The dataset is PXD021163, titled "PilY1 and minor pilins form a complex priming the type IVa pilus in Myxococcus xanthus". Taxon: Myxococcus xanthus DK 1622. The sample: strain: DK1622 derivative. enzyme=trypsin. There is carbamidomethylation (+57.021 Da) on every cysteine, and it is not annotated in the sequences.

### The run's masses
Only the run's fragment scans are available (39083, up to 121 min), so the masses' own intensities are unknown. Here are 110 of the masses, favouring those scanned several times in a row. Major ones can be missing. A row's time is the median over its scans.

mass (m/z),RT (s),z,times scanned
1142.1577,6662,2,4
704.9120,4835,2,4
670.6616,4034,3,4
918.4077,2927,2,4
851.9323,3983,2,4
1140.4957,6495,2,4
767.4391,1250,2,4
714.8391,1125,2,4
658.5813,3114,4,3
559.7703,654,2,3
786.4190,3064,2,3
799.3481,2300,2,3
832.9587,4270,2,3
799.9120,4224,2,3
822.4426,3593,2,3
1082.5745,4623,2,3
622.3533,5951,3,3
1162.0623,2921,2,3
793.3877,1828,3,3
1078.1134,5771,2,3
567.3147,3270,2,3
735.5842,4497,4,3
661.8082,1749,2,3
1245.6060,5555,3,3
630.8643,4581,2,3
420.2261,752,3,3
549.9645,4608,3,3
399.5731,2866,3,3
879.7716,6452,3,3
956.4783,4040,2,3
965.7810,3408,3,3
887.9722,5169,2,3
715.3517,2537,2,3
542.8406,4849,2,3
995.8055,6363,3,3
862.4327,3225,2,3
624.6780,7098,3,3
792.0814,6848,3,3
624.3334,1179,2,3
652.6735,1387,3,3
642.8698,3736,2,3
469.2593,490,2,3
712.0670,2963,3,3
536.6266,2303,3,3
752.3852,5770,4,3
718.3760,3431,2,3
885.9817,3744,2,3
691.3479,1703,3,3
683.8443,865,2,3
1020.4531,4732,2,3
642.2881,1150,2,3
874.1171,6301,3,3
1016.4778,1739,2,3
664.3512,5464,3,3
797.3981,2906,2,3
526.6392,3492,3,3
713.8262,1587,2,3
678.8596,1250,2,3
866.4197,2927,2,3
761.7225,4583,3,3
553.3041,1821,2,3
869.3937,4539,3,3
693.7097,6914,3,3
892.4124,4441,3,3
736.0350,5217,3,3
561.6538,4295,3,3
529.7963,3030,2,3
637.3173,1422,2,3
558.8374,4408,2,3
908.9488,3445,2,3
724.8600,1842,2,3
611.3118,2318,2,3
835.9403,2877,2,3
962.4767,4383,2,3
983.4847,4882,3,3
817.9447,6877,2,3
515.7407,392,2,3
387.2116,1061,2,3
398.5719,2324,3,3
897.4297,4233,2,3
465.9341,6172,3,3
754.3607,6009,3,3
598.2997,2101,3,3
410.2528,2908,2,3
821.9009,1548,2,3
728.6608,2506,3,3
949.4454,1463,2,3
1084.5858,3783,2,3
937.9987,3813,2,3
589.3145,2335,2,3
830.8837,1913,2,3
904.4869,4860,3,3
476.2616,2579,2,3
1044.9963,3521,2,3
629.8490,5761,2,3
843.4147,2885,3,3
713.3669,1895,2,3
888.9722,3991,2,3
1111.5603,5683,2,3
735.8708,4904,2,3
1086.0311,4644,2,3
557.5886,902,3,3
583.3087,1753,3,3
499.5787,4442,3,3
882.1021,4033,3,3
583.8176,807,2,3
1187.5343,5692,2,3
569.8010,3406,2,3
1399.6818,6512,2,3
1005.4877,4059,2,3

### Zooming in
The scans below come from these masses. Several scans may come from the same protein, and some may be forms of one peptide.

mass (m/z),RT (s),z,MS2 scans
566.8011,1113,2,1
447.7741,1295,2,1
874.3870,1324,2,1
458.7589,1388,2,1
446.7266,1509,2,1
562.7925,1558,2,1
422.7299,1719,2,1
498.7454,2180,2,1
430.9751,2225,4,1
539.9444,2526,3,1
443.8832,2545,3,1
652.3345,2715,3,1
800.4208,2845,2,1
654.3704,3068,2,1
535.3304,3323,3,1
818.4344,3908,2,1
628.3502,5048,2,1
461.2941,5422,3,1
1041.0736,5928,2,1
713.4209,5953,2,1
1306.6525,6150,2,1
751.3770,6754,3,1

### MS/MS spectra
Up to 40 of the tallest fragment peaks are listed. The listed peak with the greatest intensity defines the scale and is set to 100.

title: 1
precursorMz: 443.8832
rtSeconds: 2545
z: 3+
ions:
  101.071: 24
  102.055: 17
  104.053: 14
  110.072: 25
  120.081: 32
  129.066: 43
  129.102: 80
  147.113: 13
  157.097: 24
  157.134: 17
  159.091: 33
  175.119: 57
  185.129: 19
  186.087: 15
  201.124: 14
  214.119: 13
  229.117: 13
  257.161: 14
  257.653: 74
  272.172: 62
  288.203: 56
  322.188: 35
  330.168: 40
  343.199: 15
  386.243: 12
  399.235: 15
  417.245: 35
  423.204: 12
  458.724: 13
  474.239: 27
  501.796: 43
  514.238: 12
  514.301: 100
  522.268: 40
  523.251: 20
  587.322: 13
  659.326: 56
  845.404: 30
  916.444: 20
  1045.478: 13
Possible identities:
1. AGGVEAWHAEFR [99%]
Peak assignments: 175.119 y1+ +R; 322.188 y2+ +F; 522.268 y4+ +AE; 659.326 y5+ +H; 330.168 y5++; 845.404 y6+ +W; 423.204 y6++; 916.444 y7+ +A; 458.724 y7++; 1045.478 y8+ +E; 523.251 y8++; 129.066 b2+ +AG; 186.087 b3+ +G; 514.238 y8-H2O++; 101.071 a2+; 129.102 internal GV-CO; 157.097 internal GV; 201.124 internal VE-CO; 214.119 internal GGV; 229.117 internal VE; 102.055 imm. E; 110.072 imm. H; 120.081 imm. F; 159.091 imm. W

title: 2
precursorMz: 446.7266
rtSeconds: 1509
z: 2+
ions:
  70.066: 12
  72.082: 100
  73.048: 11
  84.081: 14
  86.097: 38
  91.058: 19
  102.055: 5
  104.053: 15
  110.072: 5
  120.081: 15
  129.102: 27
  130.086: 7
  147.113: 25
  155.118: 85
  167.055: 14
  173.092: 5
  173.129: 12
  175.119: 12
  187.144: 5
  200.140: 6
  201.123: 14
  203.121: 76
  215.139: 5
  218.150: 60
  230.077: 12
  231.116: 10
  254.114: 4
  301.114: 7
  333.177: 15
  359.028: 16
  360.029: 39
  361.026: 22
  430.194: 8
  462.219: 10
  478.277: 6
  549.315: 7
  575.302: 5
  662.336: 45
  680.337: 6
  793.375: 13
Possible identities:
1. VMSLEDAK [99%]
Peak assignments: 147.113 y1+ +K; 218.150 y2+ +A; 333.177 y3+ +D; 462.219 y4+ +E; 575.302 y5+ +L; 662.336 y6+ +S; 793.375 y7+ +M; 231.116 b2+ +VM; 129.102 y1-H2O+; 130.086 y1-NH3+; 200.140 y2-H2O+; 201.123 y2-NH3+; 203.121 a2+; 72.082 imm. V; 84.081 imm. K-NH3; 86.097 imm. L/I; 102.055 imm. E; 104.053 imm. M

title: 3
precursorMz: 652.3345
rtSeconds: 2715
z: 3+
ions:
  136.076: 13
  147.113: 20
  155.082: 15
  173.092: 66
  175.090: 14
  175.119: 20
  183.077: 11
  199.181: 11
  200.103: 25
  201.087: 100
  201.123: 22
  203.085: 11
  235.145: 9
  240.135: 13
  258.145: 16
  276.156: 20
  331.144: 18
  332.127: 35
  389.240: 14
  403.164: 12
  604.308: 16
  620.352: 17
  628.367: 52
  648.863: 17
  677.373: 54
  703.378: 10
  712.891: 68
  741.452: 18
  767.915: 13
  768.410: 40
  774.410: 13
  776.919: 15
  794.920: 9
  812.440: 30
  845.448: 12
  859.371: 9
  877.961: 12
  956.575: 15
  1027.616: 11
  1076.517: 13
Possible identities:
1. AEMAQAGGPDASKLPAALEK [99%]
Peak assignments: 147.113 y1+ +K; 276.156 y2+ +E; 389.240 y3+ +L; 628.367 y6+ +PAA; 741.452 y7+ +L; 956.575 y9+ +SK; 1027.616 y10+ +A; 620.352 y12++ +PD; 648.863 y13++ +G; 677.373 y14++ +G; 712.891 y15++ +A; 776.919 y16++ +Q; 812.440 y17++ +A; 877.961 y18++ +M; 201.087 b2+ +AE; 332.127 b3+ +M; 403.164 b4+ +A; 258.145 y2-H2O+; 767.915 y16-H2O++; 768.410 y16-NH3++; 183.077 b2-H2O+; 173.092 a2+; 155.082 internal GP; 175.090 internal MA-CO; 200.103 internal AQ; 203.085 internal MA; 240.135 internal PAA; 331.144 internal MAQ

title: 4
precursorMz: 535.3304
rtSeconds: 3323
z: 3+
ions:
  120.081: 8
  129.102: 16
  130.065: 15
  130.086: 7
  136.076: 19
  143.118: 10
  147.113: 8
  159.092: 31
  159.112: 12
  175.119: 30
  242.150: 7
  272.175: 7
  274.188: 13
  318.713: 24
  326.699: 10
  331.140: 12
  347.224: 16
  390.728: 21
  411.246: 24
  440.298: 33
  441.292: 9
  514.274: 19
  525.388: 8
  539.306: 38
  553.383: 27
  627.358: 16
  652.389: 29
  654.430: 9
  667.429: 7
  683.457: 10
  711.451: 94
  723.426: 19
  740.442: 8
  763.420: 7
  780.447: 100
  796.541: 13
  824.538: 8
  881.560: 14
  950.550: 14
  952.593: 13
Possible identities:
1. RIVALTGIGALQHVR [99%]
Peak assignments: 175.119 y1+ +R; 274.188 y2+ +V; 411.246 y3+ +H; 539.306 y4+ +Q; 652.389 y5+ +L; 326.699 y5++; 723.426 y6+ +A; 780.447 y7+ +G; 390.728 y7++; 950.550 y9+ +GI; 440.298 b4+; 553.383 b5+ +L; 654.430 b6+ +T; 711.451 b7+ +G; 824.538 b8+ +I; 881.560 b9+ +G; 952.593 b10+ +A; 763.420 y7-NH3+; 318.713 b6-H2O++; 347.224 b7-H2O++; 525.388 a5+; 683.457 a7+; 796.541 a8+; 242.150 internal LQ

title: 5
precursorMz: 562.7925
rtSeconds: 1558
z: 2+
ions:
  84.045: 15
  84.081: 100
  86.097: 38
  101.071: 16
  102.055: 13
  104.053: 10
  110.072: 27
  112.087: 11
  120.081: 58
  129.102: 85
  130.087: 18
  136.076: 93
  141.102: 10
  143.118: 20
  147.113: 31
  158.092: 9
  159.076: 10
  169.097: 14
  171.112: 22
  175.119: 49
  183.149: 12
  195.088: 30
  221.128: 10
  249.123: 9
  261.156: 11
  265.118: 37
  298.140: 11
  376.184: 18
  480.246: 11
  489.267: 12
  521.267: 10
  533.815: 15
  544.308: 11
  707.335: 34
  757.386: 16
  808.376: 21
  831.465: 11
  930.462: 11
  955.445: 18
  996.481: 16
Possible identities:
1. KSGAVAMFGEK [90%]
Peak assignments: 147.113 y1+ +K; 480.246 y4+ +FGE; 996.481 y10+; 129.102 y1-H2O+; 130.087 y1-NH3+; 84.045 imm. E-H2O; 84.081 imm. K-NH3; 102.055 imm. E; 104.053 imm. M; 120.081 imm. F
Probably mixed in: VAFTGETSTGR (2+, m/z 563.28): 171.112 b2+; 175.119 y1+; 521.267 y5+; 707.335 y7+; 808.376 y8+; 955.445 y9+

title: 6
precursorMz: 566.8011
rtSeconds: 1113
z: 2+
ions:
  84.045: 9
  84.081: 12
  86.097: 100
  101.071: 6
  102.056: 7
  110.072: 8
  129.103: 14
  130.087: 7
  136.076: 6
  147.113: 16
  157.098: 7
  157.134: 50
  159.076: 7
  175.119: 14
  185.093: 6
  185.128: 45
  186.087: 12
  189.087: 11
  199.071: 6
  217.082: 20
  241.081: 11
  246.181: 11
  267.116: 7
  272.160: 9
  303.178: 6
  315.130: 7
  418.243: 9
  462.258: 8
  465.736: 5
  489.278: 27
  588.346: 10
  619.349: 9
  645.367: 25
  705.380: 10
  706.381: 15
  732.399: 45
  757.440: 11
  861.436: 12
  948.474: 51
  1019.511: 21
Possible identities:
1. IASESGVASGVR [99%]
Peak assignments: 175.119 y1+ +R; 418.243 y4+ +SGV; 489.278 y5+ +A; 588.346 y6+ +V; 645.367 y7+ +G; 732.399 y8+ +S; 861.436 y9+ +E; 948.474 y10+ +S; 1019.511 y11+ +A; 185.128 b2+ +IA; 272.160 b3+ +S; 465.736 y10-H2O++; 157.134 a2+; 129.103 internal GV-CO; 157.098 internal GV; 159.076 internal AS; 189.087 internal SE-CO; 199.071 internal SE-H2O; 217.082 internal SE; 84.045 imm. E-H2O; 86.097 imm. L/I; 102.056 imm. E

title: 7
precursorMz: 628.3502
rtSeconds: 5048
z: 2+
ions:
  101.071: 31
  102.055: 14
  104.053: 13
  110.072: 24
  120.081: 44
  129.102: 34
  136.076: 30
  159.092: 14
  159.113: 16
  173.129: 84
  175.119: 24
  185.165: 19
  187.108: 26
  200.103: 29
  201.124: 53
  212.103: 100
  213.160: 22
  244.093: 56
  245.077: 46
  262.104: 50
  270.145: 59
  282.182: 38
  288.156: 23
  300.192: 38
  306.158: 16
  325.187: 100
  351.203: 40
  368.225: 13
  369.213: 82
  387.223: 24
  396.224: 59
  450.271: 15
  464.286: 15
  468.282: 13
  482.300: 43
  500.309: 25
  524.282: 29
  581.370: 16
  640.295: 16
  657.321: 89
Possible identities:
1. SLSVLVPNLAQD [99%]
Peak assignments: 262.104 y2+ +QD; 657.321 y6+; 201.124 b2+ +SL; 288.156 b3+ +S; 387.223 b4+ +V; 500.309 b5+ +L; 244.093 y2-H2O+; 245.077 y2-NH3+; 640.295 y6-NH3+; 270.145 b3-H2O+; 369.213 b4-H2O+; 482.300 b5-H2O+; 581.370 b6-H2O+; 173.129 a2+; 159.113 internal SV-CO; 185.165 internal VL-CO; 187.108 internal SV; 200.103 internal AQ; 212.103 internal PN; 213.160 internal VL; 282.182 internal LSV-H2O; 300.192 internal LSV; 325.187 internal PNL; 396.224 internal PNLA; 524.282 internal PNLAQ; 101.071 imm. Q

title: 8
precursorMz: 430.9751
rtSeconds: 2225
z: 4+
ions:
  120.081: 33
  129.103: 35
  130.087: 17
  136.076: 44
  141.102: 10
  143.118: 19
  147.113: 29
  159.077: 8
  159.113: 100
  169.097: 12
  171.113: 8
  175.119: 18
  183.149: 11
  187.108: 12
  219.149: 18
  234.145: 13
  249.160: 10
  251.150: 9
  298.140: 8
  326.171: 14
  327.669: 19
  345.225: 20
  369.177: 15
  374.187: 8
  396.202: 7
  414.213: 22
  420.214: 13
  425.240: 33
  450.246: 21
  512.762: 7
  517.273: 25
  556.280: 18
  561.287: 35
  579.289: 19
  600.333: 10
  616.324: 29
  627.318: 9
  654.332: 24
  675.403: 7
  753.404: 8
Possible identities:
1. SVYLHPAEAVHGDLGR [99%]
Peak assignments: 175.119 y1+ +R; 345.225 y3+ +LG; 517.273 y5+ +GD; 654.332 y6+ +H; 327.669 y6++; 753.404 y7+ +V; 512.762 y10++ +AEA; 561.287 y11++ +P; 420.214 y12+++ +H; 187.108 b2+ +SV; 169.097 b2-H2O+; 159.113 a2+; 143.118 internal AV-CO; 171.113 internal AV; 251.150 internal LH; 298.140 internal PAE; 369.177 internal PAEA; 414.213 internal YLH; 136.076 imm. Y

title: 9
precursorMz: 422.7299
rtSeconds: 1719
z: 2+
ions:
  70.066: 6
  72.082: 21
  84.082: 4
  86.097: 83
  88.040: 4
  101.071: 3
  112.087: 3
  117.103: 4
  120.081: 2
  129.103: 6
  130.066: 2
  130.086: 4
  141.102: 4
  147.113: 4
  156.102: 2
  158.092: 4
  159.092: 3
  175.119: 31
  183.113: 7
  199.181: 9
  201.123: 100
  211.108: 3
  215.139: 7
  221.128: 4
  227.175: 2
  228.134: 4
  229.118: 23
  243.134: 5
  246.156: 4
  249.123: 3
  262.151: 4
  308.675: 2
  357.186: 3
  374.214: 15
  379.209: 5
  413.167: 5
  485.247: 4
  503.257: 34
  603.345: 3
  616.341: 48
Possible identities:
1. DLLEQAR [99%]
Peak assignments: 175.119 y1+ +R; 246.156 y2+ +A; 374.214 y3+ +Q; 503.257 y4+ +E; 616.341 y5+ +L; 308.675 y5++; 229.118 b2+ +DL; 158.092 y1-NH3+; 357.186 y3-NH3+; 485.247 y4-H2O+; 211.108 b2-H2O+; 88.040 a1+; 201.123 a2+; 199.181 internal LL-CO; 215.139 internal LE-CO; 227.175 internal LL; 243.134 internal LE; 86.097 imm. L/I; 101.071 imm. Q; 112.087 imm. R-NH3

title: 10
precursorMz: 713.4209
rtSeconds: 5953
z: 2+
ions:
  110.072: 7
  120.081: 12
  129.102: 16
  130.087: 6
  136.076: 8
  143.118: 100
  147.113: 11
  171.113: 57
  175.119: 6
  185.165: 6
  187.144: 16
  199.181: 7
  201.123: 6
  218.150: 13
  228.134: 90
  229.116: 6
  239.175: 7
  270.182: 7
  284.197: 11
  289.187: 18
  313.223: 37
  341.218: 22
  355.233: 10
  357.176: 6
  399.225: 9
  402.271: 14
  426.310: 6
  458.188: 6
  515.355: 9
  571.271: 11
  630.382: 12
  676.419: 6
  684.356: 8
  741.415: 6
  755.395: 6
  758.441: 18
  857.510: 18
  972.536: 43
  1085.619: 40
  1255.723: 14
Possible identities:
1. AVGLLDVQDLLAAK [99%]
Peak assignments: 147.113 y1+ +K; 218.150 y2+ +A; 289.187 y3+ +A; 402.271 y4+ +L; 515.355 y5+ +L; 630.382 y6+ +D; 758.441 y7+ +Q; 857.510 y8+ +V; 972.536 y9+ +D; 1085.619 y10+ +L; 1255.723 y12+ +GL; 171.113 b2+ +AV; 228.134 b3+ +G; 341.218 b4+ +L; 129.102 y1-H2O+; 130.087 y1-NH3+; 201.123 y2-NH3+; 741.415 y7-NH3+; 143.118 a2+; 313.223 a4+; 229.116 internal LD; 270.182 internal VGL; 284.197 internal GLL; 357.176 internal QDL; 399.225 internal GLLD; 458.188 internal DVQD

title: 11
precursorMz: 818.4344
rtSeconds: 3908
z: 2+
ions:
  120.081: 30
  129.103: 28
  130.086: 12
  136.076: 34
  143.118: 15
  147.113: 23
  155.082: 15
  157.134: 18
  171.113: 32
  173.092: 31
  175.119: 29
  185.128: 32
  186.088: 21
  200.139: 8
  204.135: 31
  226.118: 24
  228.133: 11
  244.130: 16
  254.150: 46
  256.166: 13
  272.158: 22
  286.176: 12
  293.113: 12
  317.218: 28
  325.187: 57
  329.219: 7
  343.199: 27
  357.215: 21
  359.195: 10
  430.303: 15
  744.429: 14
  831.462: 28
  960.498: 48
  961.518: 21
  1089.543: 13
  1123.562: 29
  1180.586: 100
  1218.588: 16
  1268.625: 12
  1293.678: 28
Possible identities:
1. VATALGYESANELLGK [99%]
Peak assignments: 147.113 y1+ +K; 204.135 y2+ +G; 317.218 y3+ +L; 430.303 y4+ +L; 744.429 y7+ +ANE; 831.462 y8+ +S; 960.498 y9+ +E; 1123.562 y10+ +Y; 1180.586 y11+ +G; 1293.678 y12+ +L; 171.113 b2+ +VA; 272.158 b3+ +T; 343.199 b4+ +A; 129.103 y1-H2O+; 130.086 y1-NH3+; 254.150 b3-H2O+; 325.187 b4-H2O+; 143.118 a2+; 155.082 internal AT-H2O; 157.134 internal AL-CO; 173.092 internal AT; 185.128 internal AL; 186.088 internal AN; 226.118 internal ATA-H2O; 244.130 internal ATA; 286.176 internal TAL; 293.113 internal YE; 357.215 internal ATAL; 136.076 imm. Y

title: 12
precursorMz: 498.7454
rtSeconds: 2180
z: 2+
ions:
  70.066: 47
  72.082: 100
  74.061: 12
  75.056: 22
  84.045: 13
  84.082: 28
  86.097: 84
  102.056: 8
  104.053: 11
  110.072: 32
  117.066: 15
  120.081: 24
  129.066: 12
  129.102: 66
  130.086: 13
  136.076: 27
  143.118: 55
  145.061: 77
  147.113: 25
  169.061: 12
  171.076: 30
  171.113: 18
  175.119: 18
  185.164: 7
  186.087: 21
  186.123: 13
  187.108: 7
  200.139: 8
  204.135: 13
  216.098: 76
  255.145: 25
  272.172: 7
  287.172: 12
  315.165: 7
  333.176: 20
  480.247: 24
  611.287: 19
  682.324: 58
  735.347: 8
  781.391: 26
Possible identities:
1. SGAVAMFGEK [95%]
Peak assignments: 147.113 y1+ +K; 333.176 y3+ +GE; 480.247 y4+ +F; 611.287 y5+ +M; 682.324 y6+ +A; 781.391 y7+ +V; 145.061 b2+ +SG; 216.098 b3+ +A; 315.165 b4+ +V; 129.102 y1-H2O+; 130.086 y1-NH3+; 117.066 a2+; 287.172 a4+; 129.066 internal GA; 143.118 internal AV-CO; 171.113 internal AV; 72.082 imm. V; 84.045 imm. E-H2O; 84.082 imm. K-NH3; 102.056 imm. E; 104.053 imm. M; 120.081 imm. F

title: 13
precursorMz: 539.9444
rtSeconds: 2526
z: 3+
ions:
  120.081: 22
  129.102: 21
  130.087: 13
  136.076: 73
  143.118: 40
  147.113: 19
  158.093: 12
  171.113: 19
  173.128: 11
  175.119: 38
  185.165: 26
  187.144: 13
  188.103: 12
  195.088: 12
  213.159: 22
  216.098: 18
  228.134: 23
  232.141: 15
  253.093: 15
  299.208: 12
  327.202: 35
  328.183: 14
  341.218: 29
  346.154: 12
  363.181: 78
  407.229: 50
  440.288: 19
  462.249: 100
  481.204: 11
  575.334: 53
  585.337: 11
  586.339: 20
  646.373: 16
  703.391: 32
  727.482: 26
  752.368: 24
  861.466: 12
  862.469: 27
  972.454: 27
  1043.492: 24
Possible identities:
1. AVVGHSSGGYGALVMGR [99%]
Peak assignments: 175.119 y1+ +R; 232.141 y2+ +G; 363.181 y3+ +M; 462.249 y4+ +V; 575.334 y5+ +L; 646.373 y6+ +A; 703.391 y7+ +G; 171.113 b2+ +AV; 327.202 b4+ +VG; 752.368 b9+; 972.454 b11+ +YG; 1043.492 b12+ +A; 158.093 y1-NH3+; 346.154 y3-NH3+; 143.118 a2+; 299.208 a4+; 185.165 internal LV-CO; 195.088 internal GH; 213.159 internal LV; 341.218 internal GALV; 136.076 imm. Y

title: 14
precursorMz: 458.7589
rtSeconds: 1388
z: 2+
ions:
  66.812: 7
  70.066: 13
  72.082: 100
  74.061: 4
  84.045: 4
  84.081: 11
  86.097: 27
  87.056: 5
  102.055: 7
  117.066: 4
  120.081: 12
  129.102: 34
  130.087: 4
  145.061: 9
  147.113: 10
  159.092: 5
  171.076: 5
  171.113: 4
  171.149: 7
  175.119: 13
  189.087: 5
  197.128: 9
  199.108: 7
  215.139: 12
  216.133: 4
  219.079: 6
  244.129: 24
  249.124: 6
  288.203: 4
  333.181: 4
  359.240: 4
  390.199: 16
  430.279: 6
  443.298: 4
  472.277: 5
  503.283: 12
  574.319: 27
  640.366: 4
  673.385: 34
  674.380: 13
Possible identities:
1. SGVVAIGGEK [99%]
Peak assignments: 147.113 y1+ +K; 390.199 y4+ +GGE; 503.283 y5+ +I; 574.319 y6+ +A; 673.385 y7+ +V; 145.061 b2+ +SG; 244.129 b3+ +V; 129.102 y1-H2O+; 130.087 y1-NH3+; 117.066 a2+; 216.133 a3+; 171.113 internal VA; 72.082 imm. V; 84.045 imm. E-H2O; 84.081 imm. K-NH3; 86.097 imm. L/I; 102.055 imm. E

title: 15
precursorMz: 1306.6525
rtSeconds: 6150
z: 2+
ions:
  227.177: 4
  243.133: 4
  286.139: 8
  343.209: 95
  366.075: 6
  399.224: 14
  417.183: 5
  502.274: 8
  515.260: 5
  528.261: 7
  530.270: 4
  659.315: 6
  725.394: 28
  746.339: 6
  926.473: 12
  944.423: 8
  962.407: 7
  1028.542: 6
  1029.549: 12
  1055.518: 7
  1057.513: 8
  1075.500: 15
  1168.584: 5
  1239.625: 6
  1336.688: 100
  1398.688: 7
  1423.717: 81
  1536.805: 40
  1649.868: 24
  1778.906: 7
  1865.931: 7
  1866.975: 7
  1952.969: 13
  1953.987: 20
Possible identities:
1. MN[Deamidated]GLLESSELLSPALESNPLGDPAR at M+1 [90%]
Peak assignments: 343.209 y3+ +PAR; 515.260 y5+ +GD; 725.394 y7+ +PL; 926.473 y9+ +SN; 1055.518 y10+ +E; 1168.584 y11+ +L; 1239.625 y12+ +A; 1336.688 y13+ +P; 1423.717 y14+ +S; 1536.805 y15+ +L; 1649.868 y16+ +L; 1778.906 y17+ +E; 1865.931 y18+ +S; 1952.969 y19+ +S; 417.183 b4+; 530.270 b5+ +L; 659.315 b6+ +E; 746.339 b7+ +S; 962.407 b9+ +SE; 1075.500 b10+ +L; 227.177 internal LL; 243.133 internal LE; 286.139 internal N[Deamidated]GL; 399.224 internal N[Deamidated]GLL; 1953.987 y19+ isotope

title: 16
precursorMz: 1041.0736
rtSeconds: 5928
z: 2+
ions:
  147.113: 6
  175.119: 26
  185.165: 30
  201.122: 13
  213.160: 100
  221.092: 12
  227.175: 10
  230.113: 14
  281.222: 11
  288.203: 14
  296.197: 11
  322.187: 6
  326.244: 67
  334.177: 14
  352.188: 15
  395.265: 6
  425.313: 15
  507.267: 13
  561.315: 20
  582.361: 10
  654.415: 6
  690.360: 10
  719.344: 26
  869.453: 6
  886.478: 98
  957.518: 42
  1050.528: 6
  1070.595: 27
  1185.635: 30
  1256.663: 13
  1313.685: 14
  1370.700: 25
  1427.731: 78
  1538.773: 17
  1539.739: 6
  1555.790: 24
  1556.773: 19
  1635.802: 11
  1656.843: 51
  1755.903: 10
Possible identities:
1. VLIVTQGGGADLAPVESWLR [99%]
Peak assignments: 175.119 y1+ +R; 288.203 y2+ +L; 561.315 y4+ +SW; 690.360 y5+ +E; 886.478 y7+ +PV; 957.518 y8+ +A; 1070.595 y9+ +L; 1185.635 y10+ +D; 1256.663 y11+ +A; 1313.685 y12+ +G; 1370.700 y13+ +G; 1427.731 y14+ +G; 1555.790 y15+ +Q; 1656.843 y16+ +T; 1755.903 y17+ +V; 213.160 b2+ +VL; 326.244 b3+ +I; 425.313 b4+ +V; 654.415 b6+ +TQ; 869.453 y7-NH3+; 1538.773 y15-NH3+; 185.165 a2+; 201.122 internal VT; 227.175 internal LI; 230.113 internal TQ

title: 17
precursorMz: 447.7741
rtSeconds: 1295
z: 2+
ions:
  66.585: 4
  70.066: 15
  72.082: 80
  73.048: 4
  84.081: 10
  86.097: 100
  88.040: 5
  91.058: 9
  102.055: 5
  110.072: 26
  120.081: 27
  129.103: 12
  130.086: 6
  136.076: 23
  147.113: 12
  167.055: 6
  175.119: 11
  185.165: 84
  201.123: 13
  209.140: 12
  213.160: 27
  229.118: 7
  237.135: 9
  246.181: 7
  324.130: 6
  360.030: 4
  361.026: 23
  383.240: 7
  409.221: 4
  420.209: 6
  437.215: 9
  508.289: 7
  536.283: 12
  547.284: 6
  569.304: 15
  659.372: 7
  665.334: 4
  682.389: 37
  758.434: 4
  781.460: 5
Possible identities:
1. LVLGEHVK [99%]
Peak assignments: 147.113 y1+ +K; 246.181 y2+ +V; 383.240 y3+ +H; 569.304 y5+ +GE; 682.389 y6+ +L; 781.460 y7+ +V; 213.160 b2+ +LV; 129.103 y1-H2O+; 130.086 y1-NH3+; 185.165 a2+; 209.140 internal HV-CO; 237.135 internal HV; 324.130 internal GEH; 437.215 internal LGEH; 72.082 imm. V; 84.081 imm. K-NH3; 86.097 imm. L/I; 102.055 imm. E; 110.072 imm. H

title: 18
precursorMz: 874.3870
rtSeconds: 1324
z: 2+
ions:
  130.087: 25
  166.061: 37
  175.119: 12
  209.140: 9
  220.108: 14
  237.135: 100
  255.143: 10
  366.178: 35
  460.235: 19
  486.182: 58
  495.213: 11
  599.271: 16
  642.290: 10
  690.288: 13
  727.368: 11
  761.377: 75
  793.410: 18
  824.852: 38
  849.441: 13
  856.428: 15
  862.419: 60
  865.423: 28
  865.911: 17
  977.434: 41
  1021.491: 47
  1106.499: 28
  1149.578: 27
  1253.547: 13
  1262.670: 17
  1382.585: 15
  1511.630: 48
Possible identities:
1. VHEEFEDGHSGVSYR [99%]
Peak assignments: 175.119 y1+ +R; 862.419 y8+; 977.434 y9+ +D; 1106.499 y10+ +E; 1253.547 y11+ +F; 1382.585 y12+ +E; 1511.630 y13+ +E; 824.852 y14++ +H; 237.135 b2+ +VH; 366.178 b3+ +E; 495.213 b4+ +E; 642.290 b5+ +F; 209.140 a2+

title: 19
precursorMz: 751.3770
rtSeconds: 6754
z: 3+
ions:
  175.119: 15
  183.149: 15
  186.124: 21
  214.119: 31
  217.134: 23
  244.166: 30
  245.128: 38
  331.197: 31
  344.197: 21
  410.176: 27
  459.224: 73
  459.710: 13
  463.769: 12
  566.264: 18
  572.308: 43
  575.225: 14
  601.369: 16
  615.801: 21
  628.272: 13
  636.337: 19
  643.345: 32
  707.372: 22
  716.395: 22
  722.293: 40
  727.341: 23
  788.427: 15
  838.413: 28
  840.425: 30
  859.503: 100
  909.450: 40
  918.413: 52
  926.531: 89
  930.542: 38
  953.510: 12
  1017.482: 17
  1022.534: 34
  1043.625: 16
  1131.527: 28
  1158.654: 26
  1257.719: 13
Possible identities:
1. MRGDDFPVVNVLAMAAAYSPK [99%]
Peak assignments: 244.166 y2+ +PK; 331.197 y3+ +S; 636.337 y6+ +AAY; 707.372 y7+ +A; 838.413 y8+ +M; 909.450 y9+ +A; 1022.534 y10+ +L; 575.225 b5+; 722.293 b6+ +F; 410.176 b7++ +P; 918.413 b8+ +V; 459.710 b8++; 1017.482 b9+ +V; 1131.527 b10+ +N; 566.264 b10++; 615.801 b11++ +V; 214.119 internal AAA; 344.197 internal FPV; 459.224 internal DFPV

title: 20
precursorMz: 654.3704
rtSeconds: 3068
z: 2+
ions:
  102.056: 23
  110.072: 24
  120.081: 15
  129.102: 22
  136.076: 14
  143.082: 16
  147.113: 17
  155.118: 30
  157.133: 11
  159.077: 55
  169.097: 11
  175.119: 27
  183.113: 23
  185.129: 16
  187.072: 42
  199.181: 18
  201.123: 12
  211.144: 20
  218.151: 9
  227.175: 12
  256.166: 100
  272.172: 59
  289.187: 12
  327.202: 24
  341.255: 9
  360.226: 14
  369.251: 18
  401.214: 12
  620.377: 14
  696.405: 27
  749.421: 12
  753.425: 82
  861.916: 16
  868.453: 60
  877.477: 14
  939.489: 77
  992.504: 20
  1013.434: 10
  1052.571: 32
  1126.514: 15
Possible identities:
1. AAILADGPVVEPR [99%]
Peak assignments: 175.119 y1+ +R; 272.172 y2+ +P; 401.214 y3+ +E; 696.405 y6+ +PVV; 753.425 y7+ +G; 868.453 y8+ +D; 939.489 y9+ +A; 1052.571 y10+ +L; 143.082 b2+ +AA; 256.166 b3+ +I; 369.251 b4+ +L; 341.255 a4+; 157.133 internal AI-CO; 159.077 internal AD-CO; 185.129 internal AI; 187.072 internal AD; 199.181 internal IL-CO; 227.175 internal IL; 102.056 imm. E

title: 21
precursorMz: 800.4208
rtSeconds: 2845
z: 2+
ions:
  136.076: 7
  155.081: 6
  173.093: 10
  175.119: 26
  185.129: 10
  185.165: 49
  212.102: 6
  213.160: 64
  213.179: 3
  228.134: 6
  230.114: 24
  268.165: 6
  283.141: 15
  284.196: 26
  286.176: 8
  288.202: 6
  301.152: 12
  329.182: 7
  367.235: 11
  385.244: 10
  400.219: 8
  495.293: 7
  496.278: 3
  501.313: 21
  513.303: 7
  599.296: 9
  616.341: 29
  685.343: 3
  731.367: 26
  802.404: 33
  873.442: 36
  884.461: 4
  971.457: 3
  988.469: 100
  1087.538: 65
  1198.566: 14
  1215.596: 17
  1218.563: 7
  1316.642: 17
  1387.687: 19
Possible identities:
1. VLATQVDAADDNVLR [99%]
Peak assignments: 175.119 y1+ +R; 288.202 y2+ +L; 501.313 y4+ +NV; 616.341 y5+ +D; 731.367 y6+ +D; 802.404 y7+ +A; 873.442 y8+ +A; 988.469 y9+ +D; 1087.538 y10+ +V; 1215.596 y11+ +Q; 1316.642 y12+ +T; 1387.687 y13+ +A; 213.160 b2+ +VL; 284.196 b3+ +A; 385.244 b4+ +T; 513.303 b5+ +Q; 1198.566 y11-NH3+; 599.296 y11-H2O++; 685.343 y13-H2O++; 367.235 b4-H2O+; 495.293 b5-H2O+; 496.278 b5-NH3+; 185.165 a2+; 155.081 internal AT-H2O; 173.093 internal AT; 185.129 internal LA; 212.102 internal TQ-H2O; 228.134 internal QV; 230.114 internal TQ; 268.165 internal LAT-H2O; 283.141 internal ATQ-H2O; 286.176 internal LAT; 301.152 internal ATQ; 329.182 internal TQV; 400.219 internal ATQV

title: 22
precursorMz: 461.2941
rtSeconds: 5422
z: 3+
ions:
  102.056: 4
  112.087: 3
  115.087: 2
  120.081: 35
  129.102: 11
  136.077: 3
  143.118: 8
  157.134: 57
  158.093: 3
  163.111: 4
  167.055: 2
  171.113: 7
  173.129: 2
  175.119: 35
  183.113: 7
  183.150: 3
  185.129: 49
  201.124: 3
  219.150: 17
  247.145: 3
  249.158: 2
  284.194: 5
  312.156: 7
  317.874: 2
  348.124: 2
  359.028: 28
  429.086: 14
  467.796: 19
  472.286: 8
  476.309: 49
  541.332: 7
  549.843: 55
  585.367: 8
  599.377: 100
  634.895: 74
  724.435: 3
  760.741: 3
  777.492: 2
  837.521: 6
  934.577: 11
Possible identities:
1. LAVFPIRLPSLR [99%]
Peak assignments: 175.119 y1+ +R; 472.286 y4+ +PSL; 585.367 y5+ +L; 476.309 y8++ +PIR; 549.843 y9++ +F; 599.377 y10++ +V; 634.895 y11++ +A; 185.129 b2+ +LA; 284.194 b3+ +V; 158.093 y1-NH3+; 837.521 y7-NH3+; 934.577 y8-NH3+; 467.796 y8-NH3++; 541.332 y9-NH3++; 157.134 a2+; 143.118 internal AV-CO; 171.113 internal AV; 173.129 internal SL-CO; 183.113 internal SL-H2O; 201.124 internal SL; 219.150 internal VF-CO; 247.145 internal VF; 112.087 imm. R-NH3; 120.081 imm. F

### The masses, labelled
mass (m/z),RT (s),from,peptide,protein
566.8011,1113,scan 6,IASESGVASGVR,alaS
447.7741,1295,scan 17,LVLGEHVK,alaS
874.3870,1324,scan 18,VHEEFEDGHSGVSYR,Esterase (Q1D458)
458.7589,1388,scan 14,SGVVAIGGEK,alaS
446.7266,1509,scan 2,VMSLEDAK,alaS
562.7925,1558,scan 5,KSGAVAMFGEK,alaS
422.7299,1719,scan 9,DLLEQAR,alaS
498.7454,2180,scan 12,SGAVAMFGEK,alaS
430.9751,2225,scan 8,SVYLHPAEAVHGDLGR,gutQ
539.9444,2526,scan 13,AVVGHSSGGYGALVMGR,Esterase (Q1D458)
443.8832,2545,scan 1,AGGVEAWHAEFR,Esterase (Q1D458)
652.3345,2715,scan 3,AEMAQAGGPDASKLPAALEK,alaS
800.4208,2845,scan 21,VLATQVDAADDNVLR,alaS
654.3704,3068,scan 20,AAILADGPVVEPR,Sigma-54 dependent DNA-binding response regulator (Q1D4Q2)
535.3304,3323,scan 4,RIVALTGIGALQHVR,alaS
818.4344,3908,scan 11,VATALGYESANELLGK,histidine kinase (Q1D9R7)
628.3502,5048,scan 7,SLSVLVPNLAQD,Esterase (Q1D458)
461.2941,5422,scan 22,LAVFPIRLPSLR,Sigma-54 dependent DNA-binding response regulator (Q1D4Q2)
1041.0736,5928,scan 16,VLIVTQGGGADLAPVESWLR,histidine kinase (Q1D9R7)
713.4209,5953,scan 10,AVGLLDVQDLLAAK,gutQ
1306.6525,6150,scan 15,MN[Deamidated]GLLESSELLSPALESNPLGDPAR at M+1,Esterase (Q1D458)
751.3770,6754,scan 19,MRGDDFPVVNVLAMAAAYSPK,Esterase (Q1D458)

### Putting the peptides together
- Scans 1, 7, 13, 15, 18 and 19: 6 peptides of Esterase (MXAN_4392, Q1D458). These scans cover residues 1-25, 136-152, 188-199, 207-227, 306-320 and 324-335 of its 335 residues.
- Scans 2, 3, 4, 5, 6, 9, 12, 14, 17 and 21: 10 peptides of Alanine--tRNA ligase (alaS, Q1D084). These scans cover residues 596-603, 650-668, 702-728, 780-786, 793-807, 819-828 and 868-887 of its 898 residues.
- Scans 8 and 10: 2 peptides of GutQ protein (gutQ, Q1CZW3). These scans cover residues 100-115 and 337-350 of its 352 residues.
- Scans 11 and 16: 2 peptides of histidine kinase (MXAN_2386, Q1D9R7). These scans cover residues 3-22 and 289-304 of its 763 residues.
- Scans 20 and 22: 2 peptides of Sigma-54 dependent DNA-binding response regulator (MXAN_4196, Q1D4Q2). These scans cover residues 300-311 and 366-378 of its 450 residues.